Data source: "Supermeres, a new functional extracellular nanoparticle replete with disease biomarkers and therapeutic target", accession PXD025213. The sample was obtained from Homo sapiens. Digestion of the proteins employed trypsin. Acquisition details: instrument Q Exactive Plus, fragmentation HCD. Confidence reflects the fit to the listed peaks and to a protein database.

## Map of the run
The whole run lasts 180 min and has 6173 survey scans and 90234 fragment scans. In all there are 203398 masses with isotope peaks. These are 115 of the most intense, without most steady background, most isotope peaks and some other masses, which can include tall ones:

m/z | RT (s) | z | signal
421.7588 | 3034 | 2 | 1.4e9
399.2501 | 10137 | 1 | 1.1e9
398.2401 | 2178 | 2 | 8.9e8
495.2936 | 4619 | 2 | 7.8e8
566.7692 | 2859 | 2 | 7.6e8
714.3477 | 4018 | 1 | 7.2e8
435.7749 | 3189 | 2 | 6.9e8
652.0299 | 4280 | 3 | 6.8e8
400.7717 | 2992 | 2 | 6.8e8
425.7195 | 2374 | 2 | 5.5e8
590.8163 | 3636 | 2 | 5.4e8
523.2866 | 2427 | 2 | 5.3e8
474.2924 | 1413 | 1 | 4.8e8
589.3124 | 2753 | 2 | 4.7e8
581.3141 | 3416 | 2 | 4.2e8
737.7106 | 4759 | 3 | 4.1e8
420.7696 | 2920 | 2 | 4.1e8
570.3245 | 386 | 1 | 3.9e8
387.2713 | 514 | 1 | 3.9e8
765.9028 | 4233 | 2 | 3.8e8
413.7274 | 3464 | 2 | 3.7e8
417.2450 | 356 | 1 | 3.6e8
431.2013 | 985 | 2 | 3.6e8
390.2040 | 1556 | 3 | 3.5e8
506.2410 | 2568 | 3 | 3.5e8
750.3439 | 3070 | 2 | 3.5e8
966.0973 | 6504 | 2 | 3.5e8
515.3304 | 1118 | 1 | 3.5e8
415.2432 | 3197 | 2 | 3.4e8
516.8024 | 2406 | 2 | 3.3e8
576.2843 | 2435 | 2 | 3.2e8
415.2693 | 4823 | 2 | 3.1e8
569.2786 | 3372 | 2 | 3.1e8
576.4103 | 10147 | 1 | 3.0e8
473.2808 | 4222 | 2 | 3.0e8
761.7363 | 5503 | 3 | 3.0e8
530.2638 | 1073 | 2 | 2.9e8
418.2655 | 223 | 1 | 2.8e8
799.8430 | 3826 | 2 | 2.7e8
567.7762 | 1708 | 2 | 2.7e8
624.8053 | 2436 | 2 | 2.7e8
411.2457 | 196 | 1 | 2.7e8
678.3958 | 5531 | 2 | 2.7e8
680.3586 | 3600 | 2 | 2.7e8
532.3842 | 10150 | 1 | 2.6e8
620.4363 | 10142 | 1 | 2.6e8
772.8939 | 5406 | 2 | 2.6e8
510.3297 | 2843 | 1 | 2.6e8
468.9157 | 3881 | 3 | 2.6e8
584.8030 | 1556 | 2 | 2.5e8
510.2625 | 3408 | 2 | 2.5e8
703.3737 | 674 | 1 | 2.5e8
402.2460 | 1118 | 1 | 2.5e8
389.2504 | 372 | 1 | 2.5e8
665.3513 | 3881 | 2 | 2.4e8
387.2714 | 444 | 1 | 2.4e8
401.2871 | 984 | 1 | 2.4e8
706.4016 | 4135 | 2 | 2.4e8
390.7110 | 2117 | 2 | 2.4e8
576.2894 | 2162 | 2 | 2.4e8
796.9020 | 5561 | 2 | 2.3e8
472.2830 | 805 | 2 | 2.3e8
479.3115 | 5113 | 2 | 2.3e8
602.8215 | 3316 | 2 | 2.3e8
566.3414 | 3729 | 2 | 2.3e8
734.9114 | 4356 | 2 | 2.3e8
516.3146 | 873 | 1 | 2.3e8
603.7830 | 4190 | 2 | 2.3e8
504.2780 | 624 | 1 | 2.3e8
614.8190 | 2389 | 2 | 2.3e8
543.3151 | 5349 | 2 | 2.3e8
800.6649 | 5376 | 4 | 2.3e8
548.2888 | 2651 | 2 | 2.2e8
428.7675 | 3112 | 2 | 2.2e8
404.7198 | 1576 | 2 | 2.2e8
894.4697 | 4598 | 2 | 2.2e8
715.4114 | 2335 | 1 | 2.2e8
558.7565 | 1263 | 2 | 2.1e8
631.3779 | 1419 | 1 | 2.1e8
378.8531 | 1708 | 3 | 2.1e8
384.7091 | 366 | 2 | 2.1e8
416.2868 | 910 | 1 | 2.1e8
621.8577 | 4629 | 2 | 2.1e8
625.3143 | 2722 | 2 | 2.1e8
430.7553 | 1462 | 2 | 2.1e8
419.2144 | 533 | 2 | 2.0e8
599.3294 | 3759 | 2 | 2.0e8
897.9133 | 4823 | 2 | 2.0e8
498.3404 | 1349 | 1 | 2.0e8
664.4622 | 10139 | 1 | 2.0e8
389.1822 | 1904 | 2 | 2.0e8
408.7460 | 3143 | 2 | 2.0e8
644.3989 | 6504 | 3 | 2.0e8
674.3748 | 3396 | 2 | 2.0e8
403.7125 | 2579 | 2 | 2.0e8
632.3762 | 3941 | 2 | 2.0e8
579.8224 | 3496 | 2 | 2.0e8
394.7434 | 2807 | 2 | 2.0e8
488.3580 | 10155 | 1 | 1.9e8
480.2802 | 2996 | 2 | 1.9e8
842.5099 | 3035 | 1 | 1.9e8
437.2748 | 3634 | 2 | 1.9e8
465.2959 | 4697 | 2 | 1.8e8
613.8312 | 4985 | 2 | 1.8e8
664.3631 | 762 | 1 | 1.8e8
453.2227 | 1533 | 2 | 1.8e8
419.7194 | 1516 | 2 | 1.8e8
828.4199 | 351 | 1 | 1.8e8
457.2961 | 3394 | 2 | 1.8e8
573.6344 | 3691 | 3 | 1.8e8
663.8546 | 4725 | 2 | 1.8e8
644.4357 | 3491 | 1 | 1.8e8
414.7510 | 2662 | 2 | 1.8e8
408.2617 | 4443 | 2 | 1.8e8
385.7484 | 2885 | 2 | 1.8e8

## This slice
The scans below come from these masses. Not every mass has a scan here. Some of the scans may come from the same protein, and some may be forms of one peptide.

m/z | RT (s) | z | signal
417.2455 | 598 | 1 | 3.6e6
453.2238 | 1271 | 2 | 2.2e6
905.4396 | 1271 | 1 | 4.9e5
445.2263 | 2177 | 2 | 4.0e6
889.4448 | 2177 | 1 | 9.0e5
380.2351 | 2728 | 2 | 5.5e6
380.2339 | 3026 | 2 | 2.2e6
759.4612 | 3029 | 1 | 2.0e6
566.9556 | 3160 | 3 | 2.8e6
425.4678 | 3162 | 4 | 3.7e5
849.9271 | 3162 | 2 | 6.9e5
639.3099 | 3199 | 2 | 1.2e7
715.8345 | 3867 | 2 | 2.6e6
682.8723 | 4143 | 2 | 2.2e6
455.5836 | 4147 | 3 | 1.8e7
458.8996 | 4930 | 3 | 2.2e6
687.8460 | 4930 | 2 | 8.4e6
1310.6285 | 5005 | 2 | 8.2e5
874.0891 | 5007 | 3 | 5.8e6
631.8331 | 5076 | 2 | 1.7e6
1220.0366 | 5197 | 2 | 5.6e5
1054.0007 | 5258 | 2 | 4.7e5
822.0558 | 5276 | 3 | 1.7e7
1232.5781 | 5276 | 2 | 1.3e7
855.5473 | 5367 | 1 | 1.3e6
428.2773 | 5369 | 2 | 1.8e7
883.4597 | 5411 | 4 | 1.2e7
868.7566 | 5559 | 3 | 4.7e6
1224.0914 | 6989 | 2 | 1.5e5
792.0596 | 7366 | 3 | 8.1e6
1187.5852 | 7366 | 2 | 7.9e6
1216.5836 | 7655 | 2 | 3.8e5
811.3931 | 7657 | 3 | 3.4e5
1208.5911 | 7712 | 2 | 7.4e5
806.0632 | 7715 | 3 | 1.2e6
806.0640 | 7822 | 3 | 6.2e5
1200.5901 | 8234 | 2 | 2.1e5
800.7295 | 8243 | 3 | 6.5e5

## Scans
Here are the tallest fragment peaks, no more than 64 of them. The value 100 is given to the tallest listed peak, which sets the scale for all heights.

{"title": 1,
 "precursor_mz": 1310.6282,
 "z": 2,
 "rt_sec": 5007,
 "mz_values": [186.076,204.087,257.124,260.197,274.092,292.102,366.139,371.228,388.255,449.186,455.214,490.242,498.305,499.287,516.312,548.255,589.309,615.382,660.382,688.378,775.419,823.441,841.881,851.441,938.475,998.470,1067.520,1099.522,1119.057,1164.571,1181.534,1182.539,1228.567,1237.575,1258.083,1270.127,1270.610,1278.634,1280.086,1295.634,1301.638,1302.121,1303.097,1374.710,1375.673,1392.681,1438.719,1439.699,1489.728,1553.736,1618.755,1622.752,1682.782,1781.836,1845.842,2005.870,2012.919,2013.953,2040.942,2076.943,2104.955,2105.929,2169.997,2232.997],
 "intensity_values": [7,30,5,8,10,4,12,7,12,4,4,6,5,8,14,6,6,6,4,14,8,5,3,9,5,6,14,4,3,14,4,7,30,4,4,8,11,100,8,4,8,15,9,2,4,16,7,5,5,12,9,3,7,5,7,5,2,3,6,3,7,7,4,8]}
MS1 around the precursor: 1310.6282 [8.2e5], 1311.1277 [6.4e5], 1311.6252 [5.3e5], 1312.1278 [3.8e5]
Call: RGFEVVYM[+15.9949]TEPIDEYC[+57.0215]VQQLK (0.99)
Peak annotations: 257.12 [int(QQ)], 260.20 [y2], 371.23 [y3-NH3], 388.26 [y3], 455.21 [int(EPID)], 490.24 [b4], 498.31 [y4-H2O], 499.29 [y4-NH3], 516.31 [y4], 589.31 [b5], 615.38 [y5], 660.38 [a6], 688.38 [b6], 775.42 [y6], 823.44 [a7], 841.88 [b14²⁺], 851.44 [b7], 938.48 [y7], 998.47 [b8], 1067.52 [y8], 1099.52 [b9], 1164.57 [b10-CH4SO], 1182.54 [y9], 1228.57 [b10], 1237.58 [b20²⁺], 1278.63 [prec-CH4SO²⁺], 1295.63 [y10], 1301.64 [prec-H2O²⁺], 1302.12 [prec-NH3²⁺], 1374.71 [b12-CH4SO], 1375.67 [y11-NH3], 1392.68 [y11], 1438.72 [b12], 1489.73 [b13-CH4SO], 1553.74 [b13], 1622.75 [y13], 1682.78 [b14], 1781.84 [b15-CH4SO], 1845.84 [b15], 2005.87 [b16], 2013.95 [y16-H2O], 2040.94 [b17-CH4SO], 2076.94 [a17], 2104.96 [b17], 2233.00 [b18]

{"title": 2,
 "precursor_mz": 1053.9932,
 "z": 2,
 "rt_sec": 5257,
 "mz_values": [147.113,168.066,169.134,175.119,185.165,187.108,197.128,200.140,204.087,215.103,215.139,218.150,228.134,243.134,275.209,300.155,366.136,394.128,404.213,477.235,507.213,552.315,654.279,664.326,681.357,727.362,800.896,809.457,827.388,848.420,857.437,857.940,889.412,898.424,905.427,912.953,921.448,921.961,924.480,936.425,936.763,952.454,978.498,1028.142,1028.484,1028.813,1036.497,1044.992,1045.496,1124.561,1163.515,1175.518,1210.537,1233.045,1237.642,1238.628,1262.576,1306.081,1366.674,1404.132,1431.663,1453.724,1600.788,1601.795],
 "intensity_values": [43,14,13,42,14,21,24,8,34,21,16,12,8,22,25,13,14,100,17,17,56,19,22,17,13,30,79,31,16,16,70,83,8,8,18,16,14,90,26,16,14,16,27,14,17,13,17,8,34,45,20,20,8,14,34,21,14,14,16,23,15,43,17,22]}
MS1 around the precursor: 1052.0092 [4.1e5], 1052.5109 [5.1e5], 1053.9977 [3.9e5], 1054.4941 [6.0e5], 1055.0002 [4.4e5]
Call: C[+47.9847]LELFSELAEDKENYKK (0.90)
Peak annotations: 147.11 [y1], 215.14 [int(LE-CO)], 243.13 [int(LE)], 275.21 [y2], 366.14 [a3], 394.13 [b3], 477.24 [int(ELFS)], 507.21 [b4], 552.32 [y4], 654.28 [b5], 664.33 [y5-NH3], 681.36 [y5], 727.36 [y12²⁺], 800.90 [y13²⁺], 809.46 [y6], 857.44 [y14²⁺], 857.94 [y14²⁺ isotope], 912.95 [y15-H2O²⁺], 921.96 [y15²⁺], 924.48 [y7], 978.50 [y16²⁺], 1036.50 [y8-NH3], 1044.99 [prec-H2O²⁺], 1045.50 [prec-NH3²⁺], 1124.56 [y9], 1237.64 [y10], 1366.67 [y11], 1453.72 [y12], 1600.79 [y13], 1601.80 [y13 isotope]

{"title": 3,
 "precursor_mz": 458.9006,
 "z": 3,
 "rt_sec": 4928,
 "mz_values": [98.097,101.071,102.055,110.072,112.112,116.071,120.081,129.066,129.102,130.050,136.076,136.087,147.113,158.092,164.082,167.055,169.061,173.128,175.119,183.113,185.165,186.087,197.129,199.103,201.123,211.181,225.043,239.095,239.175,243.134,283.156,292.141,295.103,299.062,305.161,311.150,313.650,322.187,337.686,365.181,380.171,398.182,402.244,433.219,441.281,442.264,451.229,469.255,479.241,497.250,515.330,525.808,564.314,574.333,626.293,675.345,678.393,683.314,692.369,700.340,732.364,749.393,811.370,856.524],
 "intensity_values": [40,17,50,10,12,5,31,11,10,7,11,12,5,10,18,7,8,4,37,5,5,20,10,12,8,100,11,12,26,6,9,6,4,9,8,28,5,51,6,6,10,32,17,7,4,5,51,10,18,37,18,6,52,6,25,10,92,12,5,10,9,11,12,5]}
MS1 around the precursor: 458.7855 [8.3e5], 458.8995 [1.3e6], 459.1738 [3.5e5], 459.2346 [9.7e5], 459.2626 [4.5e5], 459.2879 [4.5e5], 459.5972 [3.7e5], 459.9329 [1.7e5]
Call: [+26.0157]-HFSVEGQLEFR (0.85); else another sequence or form (0.15)
Peak annotations: 101.07 [imm(Q)], 102.06 [imm(E)], 110.07 [imm(H)], 120.08 [imm(F)], 136.09 [a1], 158.09 [y1-NH3], 164.08 [b1], 175.12 [y1], 186.09 [int(GQ)], 243.13 [int(LE)], 283.16 [a2], 305.16 [y2-NH3], 311.15 [b2], 313.65 [b5²⁺], 322.19 [y2], 337.69 [y5-H2O²⁺], 380.17 [b3-H2O], 398.18 [b3], 433.22 [y3-H2O], 451.23 [y3], 469.26 [a4], 479.24 [b4-H2O], 497.25 [b4], 564.31 [y4], 626.29 [b5], 675.35 [y5-NH3], 683.31 [b6], 692.37 [y5], 732.36 [y6-NH3], 749.39 [y6], 811.37 [b7]

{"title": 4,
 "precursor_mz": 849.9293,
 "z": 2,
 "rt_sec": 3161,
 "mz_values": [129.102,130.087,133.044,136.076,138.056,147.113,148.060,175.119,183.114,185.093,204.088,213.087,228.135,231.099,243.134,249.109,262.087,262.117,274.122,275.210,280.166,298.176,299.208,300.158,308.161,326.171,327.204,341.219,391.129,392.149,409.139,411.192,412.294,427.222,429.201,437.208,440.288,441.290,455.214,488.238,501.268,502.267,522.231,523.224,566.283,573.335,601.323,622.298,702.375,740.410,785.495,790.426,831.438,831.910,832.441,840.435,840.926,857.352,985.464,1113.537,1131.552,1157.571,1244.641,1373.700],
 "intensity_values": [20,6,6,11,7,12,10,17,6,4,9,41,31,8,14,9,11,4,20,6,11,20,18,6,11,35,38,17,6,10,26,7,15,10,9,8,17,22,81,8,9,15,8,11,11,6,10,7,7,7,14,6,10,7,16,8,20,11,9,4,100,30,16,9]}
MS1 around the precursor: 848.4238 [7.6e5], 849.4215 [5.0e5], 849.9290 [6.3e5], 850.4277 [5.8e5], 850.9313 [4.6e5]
Call: [+26.0157]-EGLELPEDEEEKKK (0.85); else another sequence or form (0.15)
Peak annotations: 129.10 [y1-H2O], 130.09 [y1-NH3], 147.11 [y1], 185.09 [a2], 213.09 [b2], 275.21 [y2], 298.18 [a3], 300.16 [int(GLE)], 308.16 [b3-H2O], 326.17 [b3], 427.22 [a4], 437.21 [b4-H2O], 455.21 [b4], 566.28 [y9²⁺], 790.43 [y6], 840.93 [prec-H2O²⁺], 1113.54 [y9-H2O], 1131.55 [y9], 1244.64 [y10]

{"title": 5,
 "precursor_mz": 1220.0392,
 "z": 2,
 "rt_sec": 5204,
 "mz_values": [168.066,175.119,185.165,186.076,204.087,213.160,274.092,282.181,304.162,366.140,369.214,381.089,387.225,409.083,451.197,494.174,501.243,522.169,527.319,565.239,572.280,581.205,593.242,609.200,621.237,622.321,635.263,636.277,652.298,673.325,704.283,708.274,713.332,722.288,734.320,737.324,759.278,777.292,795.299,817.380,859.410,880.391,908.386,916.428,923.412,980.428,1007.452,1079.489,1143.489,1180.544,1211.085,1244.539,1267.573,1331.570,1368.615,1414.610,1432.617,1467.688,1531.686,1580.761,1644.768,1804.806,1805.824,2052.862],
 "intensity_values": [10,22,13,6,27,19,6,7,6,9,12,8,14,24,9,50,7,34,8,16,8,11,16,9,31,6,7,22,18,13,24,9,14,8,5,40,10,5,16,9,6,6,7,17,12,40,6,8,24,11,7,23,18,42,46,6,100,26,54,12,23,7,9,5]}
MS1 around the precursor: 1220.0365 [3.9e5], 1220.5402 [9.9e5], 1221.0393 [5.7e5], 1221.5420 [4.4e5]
Call: LVSSPC[+47.9847]C[+57.0215]IVTSTYGWTANM[+15.9949]ER (0.90)
Peak annotations: 175.12 [y1], 185.17 [a2], 213.16 [b2], 282.18 [b3-H2O], 304.16 [y2], 369.21 [b4-H2O], 387.23 [b4], 409.08 [int(PC[+47.9847]C[+57.0215])], 451.20 [y3], 501.24 [y4-CH4SO], 522.17 [int(PC[+47.9847]C[+57.0215]I)], 565.24 [y4], 572.28 [y5-CH4SO], 621.24 [int(PC[+47.9847]C[+57.0215]IV)], 636.28 [y5], 673.33 [y6-CH4SO], 722.29 [int(PC[+47.9847]C[+57.0215]IVT)], 737.32 [y6], 777.29 [b7-H2O], 795.30 [b7], 859.41 [y7-CH4SO], 880.39 [a8], 908.39 [b8], 916.43 [y8-CH4SO], 923.41 [y7], 980.43 [y8], 1007.45 [b9], 1079.49 [y9-CH4SO], 1143.49 [y9], 1180.54 [y10-CH4SO], 1244.54 [y10], 1267.57 [y11-CH4SO], 1331.57 [y11], 1368.62 [y12-CH4SO], 1414.61 [y12-H2O], 1432.62 [y12], 1467.69 [y13-CH4SO], 1531.69 [y13], 1580.76 [y14-CH4SO], 1644.77 [y14], 1804.81 [y15], 1805.82 [y15 isotope], 2052.86 [y17]

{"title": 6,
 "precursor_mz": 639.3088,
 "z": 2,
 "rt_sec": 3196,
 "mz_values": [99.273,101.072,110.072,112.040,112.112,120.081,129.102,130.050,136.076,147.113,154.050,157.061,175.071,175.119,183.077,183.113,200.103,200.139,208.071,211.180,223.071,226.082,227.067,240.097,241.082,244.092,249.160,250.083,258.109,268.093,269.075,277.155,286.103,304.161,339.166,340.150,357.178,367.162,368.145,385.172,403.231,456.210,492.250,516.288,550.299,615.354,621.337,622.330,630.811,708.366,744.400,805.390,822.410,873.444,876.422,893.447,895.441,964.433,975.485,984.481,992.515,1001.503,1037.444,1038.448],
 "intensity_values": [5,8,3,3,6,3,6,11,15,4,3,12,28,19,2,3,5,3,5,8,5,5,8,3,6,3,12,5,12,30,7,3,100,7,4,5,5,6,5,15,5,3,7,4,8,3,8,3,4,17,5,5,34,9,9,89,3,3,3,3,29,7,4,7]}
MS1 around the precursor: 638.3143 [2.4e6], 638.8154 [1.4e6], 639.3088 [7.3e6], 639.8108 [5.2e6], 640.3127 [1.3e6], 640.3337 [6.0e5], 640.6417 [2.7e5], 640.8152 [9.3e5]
Call: [+27.9949]-EQVANSAFVER (0.70); else another sequence or form (0.30)
Peak annotations: 101.07 [imm(Q)], 120.08 [imm(F)], 130.05 [a1], 175.12 [y1], 258.11 [a2], 268.09 [b2-H2O], 269.08 [b2-NH3], 286.10 [b2], 304.16 [y2], 357.18 [a3], 367.16 [b3-H2O], 368.15 [b3-NH3], 385.17 [b3], 403.23 [y3], 456.21 [b4], 550.30 [y4], 621.34 [y5], 708.37 [y6], 805.39 [y7-NH3], 822.41 [y7], 876.42 [y8-NH3], 893.45 [y8], 975.49 [y9-NH3], 992.52 [y9]

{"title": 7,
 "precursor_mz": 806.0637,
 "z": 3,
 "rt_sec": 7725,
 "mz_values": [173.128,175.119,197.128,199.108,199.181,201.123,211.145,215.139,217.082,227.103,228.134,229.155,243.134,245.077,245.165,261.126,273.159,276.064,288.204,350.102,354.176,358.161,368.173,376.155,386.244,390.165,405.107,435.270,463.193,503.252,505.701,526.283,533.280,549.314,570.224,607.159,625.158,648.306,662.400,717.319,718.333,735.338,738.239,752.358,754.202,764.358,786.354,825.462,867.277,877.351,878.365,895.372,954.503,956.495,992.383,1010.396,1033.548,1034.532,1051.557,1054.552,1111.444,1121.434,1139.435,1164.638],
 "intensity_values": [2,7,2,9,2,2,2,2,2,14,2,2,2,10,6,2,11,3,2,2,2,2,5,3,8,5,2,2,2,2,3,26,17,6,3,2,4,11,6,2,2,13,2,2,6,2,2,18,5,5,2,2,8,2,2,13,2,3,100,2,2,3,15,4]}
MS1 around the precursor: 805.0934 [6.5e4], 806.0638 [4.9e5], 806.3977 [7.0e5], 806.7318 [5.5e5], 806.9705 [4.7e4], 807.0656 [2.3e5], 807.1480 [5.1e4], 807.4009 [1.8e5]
Call: [+26.0157]-VFIM[+15.9949]DSC[+57.0215]DELIPEYLNFIR (0.90)
Peak annotations: 175.12 [y1], 199.11 [int(PE-CO)], 211.15 [int(IP)], 215.14 [int(EL-CO)], 217.08 [int(DE-CO)], 227.10 [int(PE)], 228.13 [int(LN)], 243.13 [int(EL)], 245.08 [int(DE)], 245.17 [a2], 261.13 [int(IM[+15.9949])], 273.16 [b2], 276.06 [int(C[+57.0215]D)], 288.20 [y2], 350.10 [int(M[+15.9949]DS)], 358.16 [int(DEL)], 376.16 [int(IM[+15.9949]D)], 386.24 [b3], 390.17 [int(PEY)], 405.11 [int(C[+57.0215]DE)], 435.27 [y3], 503.25 [int(IPEY)], 526.28 [y8²⁺], 533.28 [b4], 549.31 [y4], 648.31 [b5], 662.40 [y5], 735.34 [b6], 764.36 [y18³⁺], 825.46 [y6], 877.35 [b7-H2O], 895.37 [b7], 954.50 [y7], 992.38 [b8-H2O], 1010.40 [b8], 1033.55 [y8-H2O], 1034.53 [y8-NH3], 1051.56 [y8], 1111.44 [a9], 1121.43 [b9-H2O], 1139.44 [b9], 1164.64 [y9]

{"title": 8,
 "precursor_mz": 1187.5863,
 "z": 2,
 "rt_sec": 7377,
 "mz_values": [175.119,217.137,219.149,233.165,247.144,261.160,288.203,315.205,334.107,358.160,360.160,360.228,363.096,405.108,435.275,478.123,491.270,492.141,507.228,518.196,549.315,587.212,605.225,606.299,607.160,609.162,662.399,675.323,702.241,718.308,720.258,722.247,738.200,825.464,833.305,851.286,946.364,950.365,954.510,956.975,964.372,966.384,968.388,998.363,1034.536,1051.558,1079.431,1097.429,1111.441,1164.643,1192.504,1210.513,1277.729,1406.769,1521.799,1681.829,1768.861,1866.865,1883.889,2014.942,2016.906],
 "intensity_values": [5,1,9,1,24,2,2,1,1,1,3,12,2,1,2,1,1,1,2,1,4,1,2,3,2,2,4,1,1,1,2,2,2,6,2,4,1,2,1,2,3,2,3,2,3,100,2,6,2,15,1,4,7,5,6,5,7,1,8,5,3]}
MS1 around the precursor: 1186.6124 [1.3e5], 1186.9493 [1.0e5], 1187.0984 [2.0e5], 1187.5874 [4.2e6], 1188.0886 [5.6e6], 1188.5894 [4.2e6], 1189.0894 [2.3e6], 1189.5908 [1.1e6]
Compared with scan 7, the neutral mass is about 42.01 Da lighter. The peaks in common include scan 7's y2, y3, y4, y5, y6, y7, y8 and y9. Moved by the same mass: that scan's b4 to 491.27, b5 to 606.30, b8 to 968.39, b9 to 1097.43.
Call: VFIMDSC[+57.0215]DELIPEYLNFIR (0.99)
Peak annotations: 175.12 [y1], 219.15 [a2], 233.17 [int(FI-CO)], 247.14 [b2], 261.16 [int(FI)], 288.20 [y2], 334.11 [int(MDS)], 358.16 [int(DEL)], 360.16 [int(IMD)], 360.23 [b3], 363.10 [int(DSC[+57.0215])], 405.11 [int(C[+57.0215]DE)], 435.28 [y3], 478.12 [int(DSC[+57.0215]D)], 491.27 [b4], 492.14 [int(SC[+57.0215]DE)], 507.23 [int(FIMD)], 518.20 [int(C[+57.0215]DEL)], 549.32 [y4], 606.30 [b5], 662.40 [y5], 675.32 [b6-H2O], 825.46 [y6], 954.51 [y7], 968.39 [b8], 1034.54 [y8-NH3], 1051.56 [y8], 1097.43 [b9], 1164.64 [y9], 1192.50 [b10-H2O], 1210.51 [b10], 1277.73 [y10], 1406.77 [y11], 1521.80 [y12], 1681.83 [y13], 1768.86 [y14], 1866.87 [y15-NH3], 1883.89 [y15], 2014.94 [y16]

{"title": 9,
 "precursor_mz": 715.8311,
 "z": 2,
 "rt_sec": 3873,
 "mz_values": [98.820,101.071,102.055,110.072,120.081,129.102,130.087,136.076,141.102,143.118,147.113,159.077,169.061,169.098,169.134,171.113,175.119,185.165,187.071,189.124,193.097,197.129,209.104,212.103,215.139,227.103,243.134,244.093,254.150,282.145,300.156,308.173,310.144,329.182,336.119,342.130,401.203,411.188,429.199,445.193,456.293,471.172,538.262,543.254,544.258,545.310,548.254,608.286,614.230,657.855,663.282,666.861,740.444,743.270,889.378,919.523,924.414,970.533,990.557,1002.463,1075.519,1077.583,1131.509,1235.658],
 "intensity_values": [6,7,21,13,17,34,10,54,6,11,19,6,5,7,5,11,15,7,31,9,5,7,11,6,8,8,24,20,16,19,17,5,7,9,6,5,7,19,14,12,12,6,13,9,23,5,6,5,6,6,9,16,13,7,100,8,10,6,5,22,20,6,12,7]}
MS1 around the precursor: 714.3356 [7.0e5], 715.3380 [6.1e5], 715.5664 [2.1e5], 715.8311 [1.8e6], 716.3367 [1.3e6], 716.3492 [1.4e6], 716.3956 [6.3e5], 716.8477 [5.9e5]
Call: EGLELPEDEE[+14.0157]EK (0.40); else EGLELPEDEEE[+14.0157]K (0.40); else EGLELPEDE[+14.0157]EEK (0.05)
These differ only in where the modification sits.
Peak annotations, assuming the first: 102.06 [a1], 129.10 [y1-H2O], 130.09 [y1-NH3], 147.11 [y1], 159.08 [a2], 169.06 [b2-H2O], 187.07 [b2], 282.15 [b3-H2O], 300.16 [b3], 342.13 [int(PED)], 401.20 [y3-H2O], 411.19 [b4-H2O], 429.20 [b4], 445.19 [y7²⁺], 471.17 [int(PEDE)], 548.25 [y4], 614.23 [int(PEDEE[+14.0157])], 663.28 [y5], 743.27 [int(PEDEE[+14.0157]E)], 889.38 [y7], 1002.46 [y8], 1131.51 [y9]

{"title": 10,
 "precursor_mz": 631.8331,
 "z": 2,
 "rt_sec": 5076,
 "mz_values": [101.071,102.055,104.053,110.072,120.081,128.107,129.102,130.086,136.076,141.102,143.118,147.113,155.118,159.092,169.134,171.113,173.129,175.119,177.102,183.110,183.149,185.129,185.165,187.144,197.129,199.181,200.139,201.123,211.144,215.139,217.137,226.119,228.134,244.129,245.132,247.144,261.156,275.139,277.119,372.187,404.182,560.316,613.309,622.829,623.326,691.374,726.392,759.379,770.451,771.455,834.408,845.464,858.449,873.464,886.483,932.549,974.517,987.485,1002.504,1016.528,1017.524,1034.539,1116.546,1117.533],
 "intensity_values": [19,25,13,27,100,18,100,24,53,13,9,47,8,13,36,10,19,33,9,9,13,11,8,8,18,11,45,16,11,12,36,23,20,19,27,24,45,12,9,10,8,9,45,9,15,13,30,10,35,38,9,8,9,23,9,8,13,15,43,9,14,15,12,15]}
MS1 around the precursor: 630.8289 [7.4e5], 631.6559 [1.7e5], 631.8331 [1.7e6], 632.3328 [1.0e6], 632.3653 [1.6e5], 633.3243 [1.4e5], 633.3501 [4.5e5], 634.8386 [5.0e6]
Call: [+26.0157]-RAPFDLFENK (0.50); else another sequence or form (0.50)
Peak annotations: 102.06 [imm(E)], 120.08 [imm(F)], 129.10 [y1-H2O], 130.09 [y1-NH3], 147.11 [y1], 244.13 [y2-NH3], 261.16 [y2], 372.19 [y3-H2O], 613.31 [b5], 622.83 [prec-H2O²⁺], 726.39 [b6], 845.46 [a7], 873.46 [b7], 1002.50 [b8], 1116.55 [b9]

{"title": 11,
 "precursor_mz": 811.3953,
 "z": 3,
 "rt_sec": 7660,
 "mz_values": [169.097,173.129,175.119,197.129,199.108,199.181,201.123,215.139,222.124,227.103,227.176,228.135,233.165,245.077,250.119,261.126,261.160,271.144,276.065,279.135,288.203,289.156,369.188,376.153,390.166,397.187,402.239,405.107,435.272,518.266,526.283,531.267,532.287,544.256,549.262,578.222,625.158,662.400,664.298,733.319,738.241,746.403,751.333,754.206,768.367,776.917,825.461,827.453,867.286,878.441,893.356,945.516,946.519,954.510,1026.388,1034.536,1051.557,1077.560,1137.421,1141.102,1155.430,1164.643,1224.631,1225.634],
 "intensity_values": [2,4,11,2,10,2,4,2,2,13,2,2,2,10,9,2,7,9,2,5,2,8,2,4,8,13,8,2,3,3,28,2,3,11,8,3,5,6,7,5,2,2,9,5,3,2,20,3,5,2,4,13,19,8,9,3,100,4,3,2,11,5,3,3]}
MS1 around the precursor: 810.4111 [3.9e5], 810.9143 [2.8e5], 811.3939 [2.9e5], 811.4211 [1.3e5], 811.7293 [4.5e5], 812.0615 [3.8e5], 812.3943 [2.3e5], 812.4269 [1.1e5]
Relative to scan 7, the neutral mass is about 15.99 Da heavier. Recurring here: that scan's y2, y3, y5, y6, y7, y8, y8²⁺ and y9. Moved by the same mass: that scan's b2 to 289.16, b3 to 402.24, b5 to 664.30, b6 to 751.33, b8 to 1026.39.
Call: [+42.0106]-VFIM[+15.9949]DSC[+57.0215]DELIPEYLNFIR (0.85); else another sequence or form (0.15)
Peak annotations: 175.12 [y1], 199.11 [int(PE-CO)], 199.18 [int(LI-CO)], 227.10 [int(PE)], 227.18 [int(LI)], 228.14 [int(LN)], 245.08 [int(DE)], 261.13 [int(IM[+15.9949])], 261.16 [a2], 271.14 [b2-H2O], 276.07 [int(C[+57.0215]D)], 288.20 [y2], 289.16 [b2], 376.15 [int(IM[+15.9949]D)], 390.17 [int(PEY)], 402.24 [b3], 405.11 [int(C[+57.0215]DE)], 435.27 [y3], 526.28 [y8²⁺], 531.27 [b4-H2O], 532.29 [y4-NH3], 662.40 [y5], 664.30 [b5], 733.32 [b6-H2O], 751.33 [b6], 825.46 [y6], 893.36 [b7-H2O], 954.51 [y7], 1026.39 [b8], 1034.54 [y8-NH3], 1051.56 [y8], 1137.42 [b9-H2O], 1155.43 [b9], 1164.64 [y9]

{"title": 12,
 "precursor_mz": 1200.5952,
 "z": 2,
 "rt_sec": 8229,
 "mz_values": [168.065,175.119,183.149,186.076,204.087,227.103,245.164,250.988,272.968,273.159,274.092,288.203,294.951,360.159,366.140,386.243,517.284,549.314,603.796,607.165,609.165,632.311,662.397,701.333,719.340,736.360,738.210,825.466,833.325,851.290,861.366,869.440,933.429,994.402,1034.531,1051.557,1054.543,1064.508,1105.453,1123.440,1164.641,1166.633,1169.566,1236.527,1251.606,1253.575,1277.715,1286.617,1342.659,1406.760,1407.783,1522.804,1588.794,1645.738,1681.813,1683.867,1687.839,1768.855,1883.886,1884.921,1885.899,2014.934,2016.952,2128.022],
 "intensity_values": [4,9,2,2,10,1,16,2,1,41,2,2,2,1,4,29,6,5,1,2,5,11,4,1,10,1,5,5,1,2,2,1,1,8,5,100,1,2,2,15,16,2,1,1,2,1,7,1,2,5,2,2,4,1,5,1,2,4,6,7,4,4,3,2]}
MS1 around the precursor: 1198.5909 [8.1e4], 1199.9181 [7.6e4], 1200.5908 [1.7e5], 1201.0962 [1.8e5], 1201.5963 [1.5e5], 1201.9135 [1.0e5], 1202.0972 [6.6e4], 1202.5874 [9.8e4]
Relative to scan 7, the neutral mass is about 15.99 Da lighter. The peaks in common include scan 7's b3, y1, y2, y4, y5, y6, y8 and y9. Shifted by that mass: scan 7's b4 to 517.28, b5 to 632.31, b6 to 719.34, b8 to 994.40, b9 to 1123.44.
Call: [+26.0157]-VFIMDSC[+57.0215]DELIPEYLNFIR (0.85); else another sequence or form (0.15)
Peak annotations: 175.12 [y1], 227.10 [int(PE)], 245.16 [a2], 273.16 [b2], 288.20 [y2], 360.16 [int(IMD)], 386.24 [b3], 517.28 [b4], 549.31 [y4], 632.31 [b5], 662.40 [y5], 701.33 [b6-H2O], 719.34 [b6], 825.47 [y6], 861.37 [b7-H2O], 994.40 [b8], 1034.53 [y8-NH3], 1051.56 [y8], 1064.51 [y17²⁺], 1123.44 [b9], 1164.64 [y9], 1236.53 [b10], 1277.72 [y10], 1406.76 [y11], 1681.81 [y13], 1768.86 [y14], 1883.89 [y15], 2014.93 [y16], 2128.02 [y17]

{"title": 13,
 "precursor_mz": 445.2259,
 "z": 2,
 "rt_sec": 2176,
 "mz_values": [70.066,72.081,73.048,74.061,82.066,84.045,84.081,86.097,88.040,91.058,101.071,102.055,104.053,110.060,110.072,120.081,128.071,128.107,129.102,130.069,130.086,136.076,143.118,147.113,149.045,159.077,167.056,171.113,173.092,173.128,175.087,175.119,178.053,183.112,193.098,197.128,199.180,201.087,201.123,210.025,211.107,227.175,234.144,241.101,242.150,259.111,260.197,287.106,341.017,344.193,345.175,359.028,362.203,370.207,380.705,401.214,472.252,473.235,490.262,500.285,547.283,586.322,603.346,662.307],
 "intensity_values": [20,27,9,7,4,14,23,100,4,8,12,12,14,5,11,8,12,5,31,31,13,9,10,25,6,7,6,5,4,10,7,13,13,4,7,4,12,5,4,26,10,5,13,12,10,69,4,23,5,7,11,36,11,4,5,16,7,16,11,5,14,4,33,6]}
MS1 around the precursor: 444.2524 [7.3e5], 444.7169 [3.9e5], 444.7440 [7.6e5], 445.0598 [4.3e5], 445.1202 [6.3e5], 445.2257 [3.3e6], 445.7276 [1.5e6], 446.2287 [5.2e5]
Call: [+26.0157]-EMLQQSK (0.90)
Peak annotations: 84.05 [imm(E-H2O)], 84.08 [imm(K-NH3)], 86.10 [imm(L/I)], 101.07 [imm(Q)], 102.06 [imm(E)], 104.05 [imm(M)], 128.07 [a1], 129.10 [y1-H2O], 130.09 [y1-NH3], 147.11 [y1], 234.14 [y2], 242.15 [int(LQ)], 259.11 [a2], 287.11 [b2], 344.19 [y3-H2O], 345.18 [y3-NH3], 362.20 [y3], 370.21 [int(LQQ)], 472.25 [y4-H2O], 473.24 [y4-NH3], 490.26 [y4], 586.32 [y5-NH3], 603.35 [y5]

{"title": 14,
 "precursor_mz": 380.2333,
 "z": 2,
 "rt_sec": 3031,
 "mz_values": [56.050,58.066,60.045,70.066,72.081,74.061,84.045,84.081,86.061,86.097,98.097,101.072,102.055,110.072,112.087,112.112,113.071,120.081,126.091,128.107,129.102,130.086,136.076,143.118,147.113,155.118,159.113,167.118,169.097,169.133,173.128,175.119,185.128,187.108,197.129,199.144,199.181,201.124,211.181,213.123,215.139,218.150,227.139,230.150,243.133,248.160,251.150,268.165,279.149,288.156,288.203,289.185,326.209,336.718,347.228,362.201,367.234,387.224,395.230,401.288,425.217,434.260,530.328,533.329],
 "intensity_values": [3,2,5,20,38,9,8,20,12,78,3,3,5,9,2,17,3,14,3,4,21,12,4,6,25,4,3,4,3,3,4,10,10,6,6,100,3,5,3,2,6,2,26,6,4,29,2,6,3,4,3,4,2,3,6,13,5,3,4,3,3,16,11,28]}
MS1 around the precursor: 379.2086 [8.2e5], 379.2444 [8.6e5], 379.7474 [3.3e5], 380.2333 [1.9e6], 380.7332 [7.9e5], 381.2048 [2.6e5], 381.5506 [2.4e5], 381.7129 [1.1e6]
Call: [+26.0157]-SLVSVTK (0.85); else another sequence or form (0.15)
Peak annotations: 60.05 [imm(S)], 72.08 [imm(V)], 74.06 [imm(T)], 84.08 [imm(K-NH3)], 86.06 [a1], 86.10 [imm(L/I)], 129.10 [y1-H2O], 130.09 [y1-NH3], 147.11 [y1], 159.11 [int(VS-CO)], 169.10 [int(VS-H2O)], 173.13 [int(VT-CO)], 187.11 [int(VS)], 199.14 [a2], 201.12 [int(VT)], 227.14 [b2], 230.15 [y2-H2O], 248.16 [y2], 288.16 [int(SVT)], 326.21 [b3], 347.23 [y3], 387.22 [int(VSVT)], 395.23 [b4-H2O], 434.26 [y4], 533.33 [y5]

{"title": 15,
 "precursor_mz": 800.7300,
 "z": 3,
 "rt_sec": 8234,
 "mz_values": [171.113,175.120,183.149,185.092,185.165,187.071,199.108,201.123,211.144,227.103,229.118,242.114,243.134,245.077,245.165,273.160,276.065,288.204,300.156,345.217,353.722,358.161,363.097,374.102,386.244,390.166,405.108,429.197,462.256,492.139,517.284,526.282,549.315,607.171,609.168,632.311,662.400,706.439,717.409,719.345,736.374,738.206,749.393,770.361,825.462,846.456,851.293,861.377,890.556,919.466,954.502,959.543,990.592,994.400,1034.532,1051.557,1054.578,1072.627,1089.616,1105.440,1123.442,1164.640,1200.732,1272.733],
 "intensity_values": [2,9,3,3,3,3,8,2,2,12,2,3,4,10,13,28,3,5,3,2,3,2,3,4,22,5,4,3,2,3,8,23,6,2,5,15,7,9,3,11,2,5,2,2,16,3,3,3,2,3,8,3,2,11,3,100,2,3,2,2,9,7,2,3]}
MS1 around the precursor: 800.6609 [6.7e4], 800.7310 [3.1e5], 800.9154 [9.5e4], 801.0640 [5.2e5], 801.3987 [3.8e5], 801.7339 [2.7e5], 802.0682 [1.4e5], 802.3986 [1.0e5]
The same neutral mass as scan 12, at another charge and at about the same time. Recurring here: scan 12's b9, y1, y2, y4, y5, y6, y8 and y9.
Call: [+26.0157]-VFIMDSC[+57.0215]DELIPEYLNFIR (0.90)
Peak annotations: 175.12 [y1], 183.15 [int(IP-CO)], 199.11 [int(PE-CO)], 211.14 [int(IP)], 227.10 [int(PE)], 243.13 [int(EL)], 245.08 [int(DE)], 245.17 [a2], 273.16 [b2], 276.07 [int(C[+57.0215]D)], 288.20 [y2], 358.16 [int(DEL)], 363.10 [int(DSC[+57.0215])], 386.24 [b3], 390.17 [int(PEY)], 405.11 [int(C[+57.0215]DE)], 492.14 [int(SC[+57.0215]DE)], 517.28 [b4], 526.28 [y8²⁺], 549.32 [y4], 632.31 [b5], 662.40 [y5], 719.35 [b6], 825.46 [y6], 954.50 [y7], 994.40 [b8], 1034.53 [y8-NH3], 1051.56 [y8], 1105.44 [b9-H2O], 1123.44 [b9], 1164.64 [y9]

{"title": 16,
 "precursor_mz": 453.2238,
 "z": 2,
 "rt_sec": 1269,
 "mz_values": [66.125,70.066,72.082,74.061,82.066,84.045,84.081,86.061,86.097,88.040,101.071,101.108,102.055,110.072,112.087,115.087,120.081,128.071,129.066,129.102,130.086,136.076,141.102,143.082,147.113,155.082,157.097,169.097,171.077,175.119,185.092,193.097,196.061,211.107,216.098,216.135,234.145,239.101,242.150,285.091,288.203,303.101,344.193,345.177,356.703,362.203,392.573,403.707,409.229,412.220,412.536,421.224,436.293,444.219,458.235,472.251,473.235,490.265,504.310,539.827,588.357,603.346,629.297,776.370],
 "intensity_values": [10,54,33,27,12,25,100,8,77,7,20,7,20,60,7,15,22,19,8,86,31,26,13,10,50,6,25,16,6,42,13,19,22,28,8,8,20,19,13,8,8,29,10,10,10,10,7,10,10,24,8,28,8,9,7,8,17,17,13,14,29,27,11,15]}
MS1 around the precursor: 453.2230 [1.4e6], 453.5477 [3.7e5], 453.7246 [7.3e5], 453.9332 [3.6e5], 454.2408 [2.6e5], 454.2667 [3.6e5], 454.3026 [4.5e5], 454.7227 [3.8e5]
Against scan 13, this peptide measures about 16.00 Da heavier. Shared peaks include that scan's y1, y2, y3, y4 and y5. Shifted by that mass: that scan's b2 to 303.10.
Call: [+26.0157]-EM[+15.9949]LQQSK (0.90)
Peak annotations: 84.05 [imm(E-H2O)], 84.08 [imm(K-NH3)], 86.10 [imm(L/I)], 101.07 [imm(Q)], 101.11 [imm(K)], 102.06 [imm(E)], 128.07 [a1], 129.10 [y1-H2O], 130.09 [y1-NH3], 147.11 [y1], 216.14 [y2-H2O], 234.15 [y2], 239.10 [b2-CH4SO], 285.09 [b2-H2O], 303.10 [b2], 344.19 [y3-H2O], 345.18 [y3-NH3], 362.20 [y3], 421.22 [prec-CH4SO²⁺], 444.22 [prec-H2O²⁺], 472.25 [y4-H2O], 473.24 [y4-NH3], 490.27 [y4], 603.35 [y5]

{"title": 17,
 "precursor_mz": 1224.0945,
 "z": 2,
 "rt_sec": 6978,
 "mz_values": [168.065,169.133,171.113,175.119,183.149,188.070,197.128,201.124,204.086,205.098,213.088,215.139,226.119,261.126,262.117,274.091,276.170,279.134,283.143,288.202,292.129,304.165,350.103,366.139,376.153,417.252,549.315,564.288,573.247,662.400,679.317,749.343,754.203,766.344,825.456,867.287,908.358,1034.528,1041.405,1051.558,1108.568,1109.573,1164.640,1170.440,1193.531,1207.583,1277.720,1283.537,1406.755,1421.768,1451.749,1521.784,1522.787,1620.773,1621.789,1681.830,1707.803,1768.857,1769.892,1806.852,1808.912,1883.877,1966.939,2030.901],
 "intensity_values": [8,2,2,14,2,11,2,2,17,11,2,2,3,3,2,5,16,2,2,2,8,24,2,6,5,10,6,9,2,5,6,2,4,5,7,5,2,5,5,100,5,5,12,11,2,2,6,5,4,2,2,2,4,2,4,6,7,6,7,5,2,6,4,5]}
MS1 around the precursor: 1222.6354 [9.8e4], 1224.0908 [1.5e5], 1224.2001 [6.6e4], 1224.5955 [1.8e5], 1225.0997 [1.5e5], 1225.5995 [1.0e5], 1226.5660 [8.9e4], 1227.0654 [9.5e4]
Relative to scan 11, this peptide measures about 15.01 Da heavier. Recurring here: scan 11's y1, y2, y5, y6, y8 and y9. Shifted by that mass: that scan's b2 to 304.17, b3 to 417.25, b5 to 679.32, b6 to 766.34, b8 to 1041.41.
Call: [+57.0215]-VFIM[+15.9949]DSC[+57.0215]DELIPEYLNFIR (0.70); else another sequence or form (0.30)
Peak annotations: 175.12 [y1], 261.13 [int(IM[+15.9949])], 262.12 [int(NF)], 276.17 [a2], 288.20 [y2], 304.17 [b2], 350.10 [int(M[+15.9949]DS)], 376.15 [int(IM[+15.9949]D)], 417.25 [b3], 549.32 [y4], 564.29 [b4], 662.40 [y5], 679.32 [b5], 766.34 [b6], 825.46 [y6], 908.36 [b7-H2O], 1034.53 [y8-NH3], 1041.41 [b8], 1051.56 [y8], 1164.64 [y9], 1170.44 [b9], 1277.72 [y10], 1283.54 [b10], 1406.76 [y11], 1521.78 [y12], 1681.83 [y13], 1768.86 [y14], 1883.88 [y15], 2030.90 [y16]

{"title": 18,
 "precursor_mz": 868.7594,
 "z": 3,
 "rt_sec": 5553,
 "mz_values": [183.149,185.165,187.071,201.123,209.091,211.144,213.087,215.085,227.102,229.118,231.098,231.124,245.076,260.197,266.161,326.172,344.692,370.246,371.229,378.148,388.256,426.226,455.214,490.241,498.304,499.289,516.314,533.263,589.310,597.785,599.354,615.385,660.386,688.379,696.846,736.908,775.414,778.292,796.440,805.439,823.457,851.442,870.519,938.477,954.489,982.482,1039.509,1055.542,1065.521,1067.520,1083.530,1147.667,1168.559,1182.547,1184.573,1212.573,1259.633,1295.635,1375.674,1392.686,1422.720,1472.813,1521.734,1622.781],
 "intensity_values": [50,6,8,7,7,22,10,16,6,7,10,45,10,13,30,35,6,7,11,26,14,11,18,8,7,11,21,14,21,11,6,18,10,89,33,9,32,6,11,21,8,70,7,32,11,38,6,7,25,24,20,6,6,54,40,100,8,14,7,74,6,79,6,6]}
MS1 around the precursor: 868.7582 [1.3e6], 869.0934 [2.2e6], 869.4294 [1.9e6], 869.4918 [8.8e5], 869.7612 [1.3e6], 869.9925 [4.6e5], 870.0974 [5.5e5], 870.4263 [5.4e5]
Compared with scan 1, this peptide measures about 15.99 Da lighter. Shared peaks include that scan's y5, y6, y7, y8, y9, y10, y11 and y13. Shifted by that mass: scan 1's b8 to 982.48, b9 to 1083.53, b10 to 1212.57, b12 to 1422.72.
Call: RGFEVVYMTEPIDEYC[+57.0215]VQQLK (0.99)
Peak annotations: 183.15 [int(PI-CO)], 201.12 [int(EV-CO)], 209.09 [int(EP-H2O)], 211.14 [int(PI)], 213.09 [int(TE-H2O)], 227.10 [int(EP)], 229.12 [int(EV)], 231.10 [int(TE)], 245.08 [int(DE)], 260.20 [y2], 326.17 [int(PID)], 344.69 [b6²⁺], 370.25 [y3-H2O], 371.23 [y3-NH3], 388.26 [y3], 426.23 [b7²⁺], 455.21 [int(EPID)], 490.24 [b4], 498.30 [y4-H2O], 499.29 [y4-NH3], 516.31 [y4], 533.26 [b9-H2O²⁺], 589.31 [b5], 597.79 [b10-H2O²⁺], 615.39 [y5], 660.39 [a6], 688.38 [b6], 696.85 [y11²⁺], 775.41 [y6], 851.44 [b7], 938.48 [y7], 954.49 [a8], 982.48 [b8], 1055.54 [a9], 1065.52 [b9-H2O], 1067.52 [y8], 1083.53 [b9], 1182.55 [y9], 1184.57 [a10], 1212.57 [b10], 1295.64 [y10], 1392.69 [y11], 1422.72 [b12], 1521.73 [y12], 1622.78 [y13]

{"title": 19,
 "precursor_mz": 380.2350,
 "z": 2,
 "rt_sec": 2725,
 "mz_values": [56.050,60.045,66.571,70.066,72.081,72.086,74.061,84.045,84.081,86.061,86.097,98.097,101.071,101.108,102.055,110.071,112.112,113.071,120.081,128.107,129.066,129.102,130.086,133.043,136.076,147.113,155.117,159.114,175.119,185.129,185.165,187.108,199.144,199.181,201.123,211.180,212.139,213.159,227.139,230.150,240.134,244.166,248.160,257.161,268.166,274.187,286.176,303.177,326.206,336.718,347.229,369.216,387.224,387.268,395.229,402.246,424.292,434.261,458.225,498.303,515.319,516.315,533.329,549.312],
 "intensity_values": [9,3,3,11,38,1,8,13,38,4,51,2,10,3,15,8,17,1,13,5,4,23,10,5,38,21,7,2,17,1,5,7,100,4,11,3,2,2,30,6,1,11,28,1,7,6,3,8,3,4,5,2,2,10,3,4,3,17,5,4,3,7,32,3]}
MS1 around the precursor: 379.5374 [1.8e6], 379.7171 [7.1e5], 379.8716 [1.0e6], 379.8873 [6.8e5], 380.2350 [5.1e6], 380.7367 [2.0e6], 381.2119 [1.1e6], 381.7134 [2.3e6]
Same precursor as scan 14, but 5 min earlier. The peaks in common include that scan's b2, b3, y1, y2, y3, y4 and y5.
Call: [+26.0157]-SLVSVTK (0.80); else another sequence or form (0.20)
Peak annotations: 60.05 [imm(S)], 72.08 [imm(V)], 74.06 [imm(T)], 84.08 [imm(K-NH3)], 86.06 [a1], 86.10 [imm(L/I)], 101.11 [imm(K)], 129.10 [y1-H2O], 130.09 [y1-NH3], 147.11 [y1], 159.11 [int(VS-CO)], 185.17 [int(LV-CO)], 187.11 [int(VS)], 199.14 [a2], 201.12 [int(VT)], 213.16 [int(LV)], 227.14 [b2], 230.15 [y2-H2O], 248.16 [y2], 268.17 [int(VSV-H2O)], 286.18 [int(VSV)], 326.21 [b3], 347.23 [y3], 387.22 [int(VSVT)], 395.23 [b4-H2O], 434.26 [y4], 515.32 [y5-H2O], 533.33 [y5]

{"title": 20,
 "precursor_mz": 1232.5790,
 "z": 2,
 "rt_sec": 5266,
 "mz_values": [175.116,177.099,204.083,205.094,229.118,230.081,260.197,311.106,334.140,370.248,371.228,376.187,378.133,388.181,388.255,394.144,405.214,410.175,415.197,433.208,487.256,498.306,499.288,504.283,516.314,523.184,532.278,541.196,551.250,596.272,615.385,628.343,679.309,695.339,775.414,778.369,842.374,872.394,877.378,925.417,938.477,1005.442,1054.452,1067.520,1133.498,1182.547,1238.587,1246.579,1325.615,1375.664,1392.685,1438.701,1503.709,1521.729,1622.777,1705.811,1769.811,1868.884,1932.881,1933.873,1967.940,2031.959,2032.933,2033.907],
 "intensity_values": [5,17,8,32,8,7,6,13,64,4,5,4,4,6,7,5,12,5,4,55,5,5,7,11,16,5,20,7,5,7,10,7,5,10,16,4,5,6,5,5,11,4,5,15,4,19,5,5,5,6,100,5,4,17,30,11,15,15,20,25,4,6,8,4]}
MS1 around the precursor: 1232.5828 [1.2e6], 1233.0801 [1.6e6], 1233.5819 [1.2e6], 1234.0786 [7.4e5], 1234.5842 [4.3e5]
Relative to scan 1, this peptide measures about 156.10 Da lighter. Shared peaks include scan 1's y4, y5, y6, y7, y8, y9, y11 and y13. Moved by the same mass: that scan's b4 to 334.14 (b3 here), b5 to 433.21 (b4 here), b6 to 532.28 (b5 here), b7 to 695.34 (b6 here), b8 to 842.37 (b7 here).
Call: GFEVVYM[+15.9949]TEPIDEYC[+57.0215]VQQLK (0.99)
Peak annotations: 229.12 [int(EV)], 260.20 [y2], 311.11 [int(YM[+15.9949])], 334.14 [b3], 370.25 [y3-H2O], 371.23 [y3-NH3], 376.19 [int(FEV)], 378.13 [int(M[+15.9949]TE)], 388.26 [y3], 405.21 [a4], 410.18 [int(VYM[+15.9949])], 415.20 [b4-H2O], 433.21 [b4], 498.31 [y4-H2O], 499.29 [y4-NH3], 504.28 [a5], 516.31 [y4], 532.28 [b5], 541.20 [int(YM[+15.9949]TE)], 615.39 [y5], 695.34 [b6], 775.41 [y6], 842.37 [b7], 925.42 [b8-H2O], 938.48 [y7], 1054.45 [b9-H2O], 1067.52 [y8], 1182.55 [y9], 1375.66 [y11-NH3], 1392.69 [y11], 1503.71 [y12-H2O], 1521.73 [y12], 1622.78 [y13], 1705.81 [y14-CH4SO], 1769.81 [y14], 1868.88 [y15-CH4SO], 1932.88 [y15], 1933.87 [y15 isotope], 1967.94 [y16-CH4SO]

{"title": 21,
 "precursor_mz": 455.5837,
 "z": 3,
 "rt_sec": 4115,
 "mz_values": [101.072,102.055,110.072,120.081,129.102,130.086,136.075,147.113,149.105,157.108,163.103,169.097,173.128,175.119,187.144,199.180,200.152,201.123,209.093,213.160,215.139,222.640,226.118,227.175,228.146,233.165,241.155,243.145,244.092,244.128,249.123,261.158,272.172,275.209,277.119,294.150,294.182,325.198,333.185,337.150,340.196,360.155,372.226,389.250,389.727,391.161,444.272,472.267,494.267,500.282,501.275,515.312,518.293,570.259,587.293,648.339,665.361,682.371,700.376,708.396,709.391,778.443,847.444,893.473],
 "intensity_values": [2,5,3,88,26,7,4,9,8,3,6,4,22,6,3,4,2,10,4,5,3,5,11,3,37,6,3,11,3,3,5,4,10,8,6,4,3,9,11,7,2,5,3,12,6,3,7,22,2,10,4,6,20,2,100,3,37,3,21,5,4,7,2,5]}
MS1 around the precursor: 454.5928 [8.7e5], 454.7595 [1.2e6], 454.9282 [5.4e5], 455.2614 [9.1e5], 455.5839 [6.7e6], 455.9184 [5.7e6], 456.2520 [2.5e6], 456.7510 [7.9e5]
Call: RAPFDLFENKK (0.99)
Peak annotations: 102.06 [imm(E)], 120.08 [imm(F)], 129.10 [y1-H2O], 130.09 [y1-NH3], 147.11 [y1], 163.10 [b3²⁺], 169.10 [int(AP)], 200.15 [a2], 228.15 [b2], 233.17 [int(LF-CO)], 243.15 [int(NK)], 244.09 [int(EN)], 249.12 [int(FE-CO)], 261.16 [int(LF)], 275.21 [y2], 277.12 [int(FE)], 294.15 [b5²⁺], 325.20 [b3], 333.19 [y5²⁺], 360.16 [int(PFD)], 372.23 [y3-NH3], 389.25 [y3], 389.73 [y6²⁺], 391.16 [int(FEN)], 444.27 [a4], 472.27 [b4], 500.28 [y4-H2O], 518.29 [y4], 587.29 [b5], 648.34 [y5-NH3], 665.36 [y5], 682.37 [b6-H2O], 700.38 [b6], 778.44 [y6], 847.44 [b7], 893.47 [y7]

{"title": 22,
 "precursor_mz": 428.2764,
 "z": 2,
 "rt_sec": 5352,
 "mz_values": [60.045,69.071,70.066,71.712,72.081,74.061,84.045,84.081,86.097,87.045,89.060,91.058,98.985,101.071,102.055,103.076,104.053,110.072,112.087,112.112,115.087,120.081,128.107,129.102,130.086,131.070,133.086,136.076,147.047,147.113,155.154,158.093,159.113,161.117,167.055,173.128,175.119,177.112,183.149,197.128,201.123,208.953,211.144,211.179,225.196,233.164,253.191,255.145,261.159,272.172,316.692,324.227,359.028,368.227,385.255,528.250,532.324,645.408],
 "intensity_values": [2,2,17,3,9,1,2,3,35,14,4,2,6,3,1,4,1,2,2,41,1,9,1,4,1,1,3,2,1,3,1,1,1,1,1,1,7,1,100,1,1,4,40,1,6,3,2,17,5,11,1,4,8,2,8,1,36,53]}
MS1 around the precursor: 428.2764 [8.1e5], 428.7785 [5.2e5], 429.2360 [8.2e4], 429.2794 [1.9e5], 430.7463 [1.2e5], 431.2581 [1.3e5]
Call: [+26.0157]-ALLFIPR (0.85); else another sequence or form (0.15)
Peak annotations: 70.07 [imm(P)], 86.10 [imm(L/I)], 112.09 [imm(R-NH3)], 120.08 [imm(F)], 158.09 [y1-NH3], 175.12 [y1], 183.15 [a2], 211.14 [b2], 233.16 [int(LF-CO)], 255.15 [y2-NH3], 261.16 [int(LF)], 272.17 [y2], 324.23 [b3], 368.23 [y3-NH3], 385.26 [y3], 532.32 [y4], 645.41 [y5]

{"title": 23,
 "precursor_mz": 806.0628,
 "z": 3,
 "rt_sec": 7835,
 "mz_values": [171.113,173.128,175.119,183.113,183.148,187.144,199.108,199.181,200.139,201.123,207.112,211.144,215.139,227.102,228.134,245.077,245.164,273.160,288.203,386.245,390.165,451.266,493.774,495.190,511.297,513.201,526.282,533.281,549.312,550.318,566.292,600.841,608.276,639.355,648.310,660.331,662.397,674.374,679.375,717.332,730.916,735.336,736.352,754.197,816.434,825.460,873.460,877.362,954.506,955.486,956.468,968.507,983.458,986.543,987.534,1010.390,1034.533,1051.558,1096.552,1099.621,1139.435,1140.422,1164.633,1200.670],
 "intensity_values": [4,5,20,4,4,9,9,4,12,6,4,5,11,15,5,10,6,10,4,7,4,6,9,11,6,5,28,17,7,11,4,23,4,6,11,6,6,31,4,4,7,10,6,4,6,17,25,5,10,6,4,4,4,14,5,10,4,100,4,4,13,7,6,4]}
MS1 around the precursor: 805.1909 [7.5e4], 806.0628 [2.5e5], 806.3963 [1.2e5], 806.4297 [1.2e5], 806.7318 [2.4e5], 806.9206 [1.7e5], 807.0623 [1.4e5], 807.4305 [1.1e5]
Same precursor as scan 7, but 2 min later. Shared peaks include that scan's y2, y4, y5, y6, y7, y8, y8²⁺ and y9.
Call: [+26.0157]-VFIM[+15.9949]DSC[+57.0215]DELIPEYLNFIR (0.90)
Peak annotations: 175.12 [y1], 183.15 [int(IP-CO)], 199.11 [int(PE-CO)], 200.14 [int(LN-CO)], 211.14 [int(IP)], 227.10 [int(PE)], 228.13 [int(LN)], 245.08 [int(DE)], 245.16 [a2], 273.16 [b2], 288.20 [y2], 386.25 [b3], 390.17 [int(PEY)], 526.28 [y8²⁺], 533.28 [b4], 549.31 [y4], 639.36 [y10²⁺], 648.31 [b5], 662.40 [y5], 717.33 [b6-H2O], 735.34 [b6], 825.46 [y6], 877.36 [b7-H2O], 954.51 [y7], 1010.39 [b8], 1034.53 [y8-NH3], 1051.56 [y8], 1139.44 [b9], 1164.63 [y9]

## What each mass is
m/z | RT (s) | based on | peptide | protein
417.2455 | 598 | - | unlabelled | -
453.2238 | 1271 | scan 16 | [+26.0157]-EM[+15.9949]LQQSK | HSP90AB1 (or a close relative)
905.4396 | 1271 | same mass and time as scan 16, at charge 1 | [+26.0157]-EM[+15.9949]LQQSK | HSP90AB1 (or a close relative)
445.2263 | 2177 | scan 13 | [+26.0157]-EMLQQSK | HSP90AB1 (or a close relative)
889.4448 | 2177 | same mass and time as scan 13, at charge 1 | [+26.0157]-EMLQQSK | HSP90AB1 (or a close relative)
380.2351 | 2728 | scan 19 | [+26.0157]-SLVSVTK (uncertain) | HSP90AB1 (or a close relative), if the peptide is right
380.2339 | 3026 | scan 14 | [+26.0157]-SLVSVTK | HSP90AB1 (or a close relative)
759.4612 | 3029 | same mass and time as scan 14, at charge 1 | [+26.0157]-SLVSVTK | HSP90AB1 (or a close relative)
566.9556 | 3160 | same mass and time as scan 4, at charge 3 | [+26.0157]-EGLELPEDEEEKKK | HSP90AB1 (or a close relative)
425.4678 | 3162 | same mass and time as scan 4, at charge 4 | [+26.0157]-EGLELPEDEEEKKK | HSP90AB1 (or a close relative)
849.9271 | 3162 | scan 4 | [+26.0157]-EGLELPEDEEEKKK | HSP90AB1 (or a close relative)
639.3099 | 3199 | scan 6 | [+27.9949]-EQVANSAFVER (uncertain) | HSP90AB1 (or a close relative), if the peptide is right
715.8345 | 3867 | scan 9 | EGLELPEDEE[+14.0157]EK (site uncertain) | HSP90AB1 (or a close relative)
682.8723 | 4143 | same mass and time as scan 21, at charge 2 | RAPFDLFENKK | HSP90AB1 (or a close relative)
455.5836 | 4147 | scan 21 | RAPFDLFENKK | HSP90AB1 (or a close relative)
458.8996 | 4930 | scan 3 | [+26.0157]-HFSVEGQLEFR | HSP90AB1 (or a close relative)
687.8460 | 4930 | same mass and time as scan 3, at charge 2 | [+26.0157]-HFSVEGQLEFR | HSP90AB1 (or a close relative)
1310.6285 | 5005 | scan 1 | RGFEVVYM[+15.9949]TEPIDEYC[+57.0215]VQQLK | HSP90AB1
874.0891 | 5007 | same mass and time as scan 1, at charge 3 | RGFEVVYM[+15.9949]TEPIDEYC[+57.0215]VQQLK | HSP90AB1
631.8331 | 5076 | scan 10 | [+26.0157]-RAPFDLFENK (uncertain) | HSP90AB1 (or a close relative), if the peptide is right
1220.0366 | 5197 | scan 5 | LVSSPC[+47.9847]C[+57.0215]IVTSTYGWTANM[+15.9949]ER | HSP90AB1
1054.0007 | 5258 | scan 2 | C[+47.9847]LELFSELAEDKENYKK | HSP90AB1
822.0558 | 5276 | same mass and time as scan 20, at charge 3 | GFEVVYM[+15.9949]TEPIDEYC[+57.0215]VQQLK | HSP90AB1 (or a close relative)
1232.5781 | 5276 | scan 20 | GFEVVYM[+15.9949]TEPIDEYC[+57.0215]VQQLK | HSP90AB1 (or a close relative)
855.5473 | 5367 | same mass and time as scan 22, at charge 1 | [+26.0157]-ALLFIPR | HSP90AB1 (or a close relative)
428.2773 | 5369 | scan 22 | [+26.0157]-ALLFIPR | HSP90AB1 (or a close relative)
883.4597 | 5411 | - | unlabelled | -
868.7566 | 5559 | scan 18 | RGFEVVYMTEPIDEYC[+57.0215]VQQLK | HSP90AB1
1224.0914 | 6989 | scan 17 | [+57.0215]-VFIM[+15.9949]DSC[+57.0215]DELIPEYLNFIR (uncertain) | HSP90AB1, if the peptide is right
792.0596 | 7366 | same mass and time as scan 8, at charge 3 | VFIMDSC[+57.0215]DELIPEYLNFIR | HSP90AB1
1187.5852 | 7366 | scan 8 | VFIMDSC[+57.0215]DELIPEYLNFIR | HSP90AB1
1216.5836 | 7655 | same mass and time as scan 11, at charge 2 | [+42.0106]-VFIM[+15.9949]DSC[+57.0215]DELIPEYLNFIR | HSP90AB1
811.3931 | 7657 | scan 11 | [+42.0106]-VFIM[+15.9949]DSC[+57.0215]DELIPEYLNFIR | HSP90AB1
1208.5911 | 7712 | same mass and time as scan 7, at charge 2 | [+26.0157]-VFIM[+15.9949]DSC[+57.0215]DELIPEYLNFIR | HSP90AB1
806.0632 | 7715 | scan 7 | [+26.0157]-VFIM[+15.9949]DSC[+57.0215]DELIPEYLNFIR | HSP90AB1
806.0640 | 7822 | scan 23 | [+26.0157]-VFIM[+15.9949]DSC[+57.0215]DELIPEYLNFIR | HSP90AB1
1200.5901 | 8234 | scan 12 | [+26.0157]-VFIMDSC[+57.0215]DELIPEYLNFIR | HSP90AB1
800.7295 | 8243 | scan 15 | [+26.0157]-VFIMDSC[+57.0215]DELIPEYLNFIR | HSP90AB1

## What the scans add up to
- Scans 1, 2, 3, 4, 5, 7, 8, 9, 11, 12, 13, 14, 15, 16, 18, 20, 21, 22 and 23: 12 peptides of Heat shock protein HSP 90-beta (HSP90AB1, P08238). These scans cover residues 320-348, 360-378, 393-399, 412-428, 506-526, 532-552 and 584-604 of its 724 residues. 8 of the peptides could also come from a close relative. Scans 6, 10, 17 and 19 may belong here too.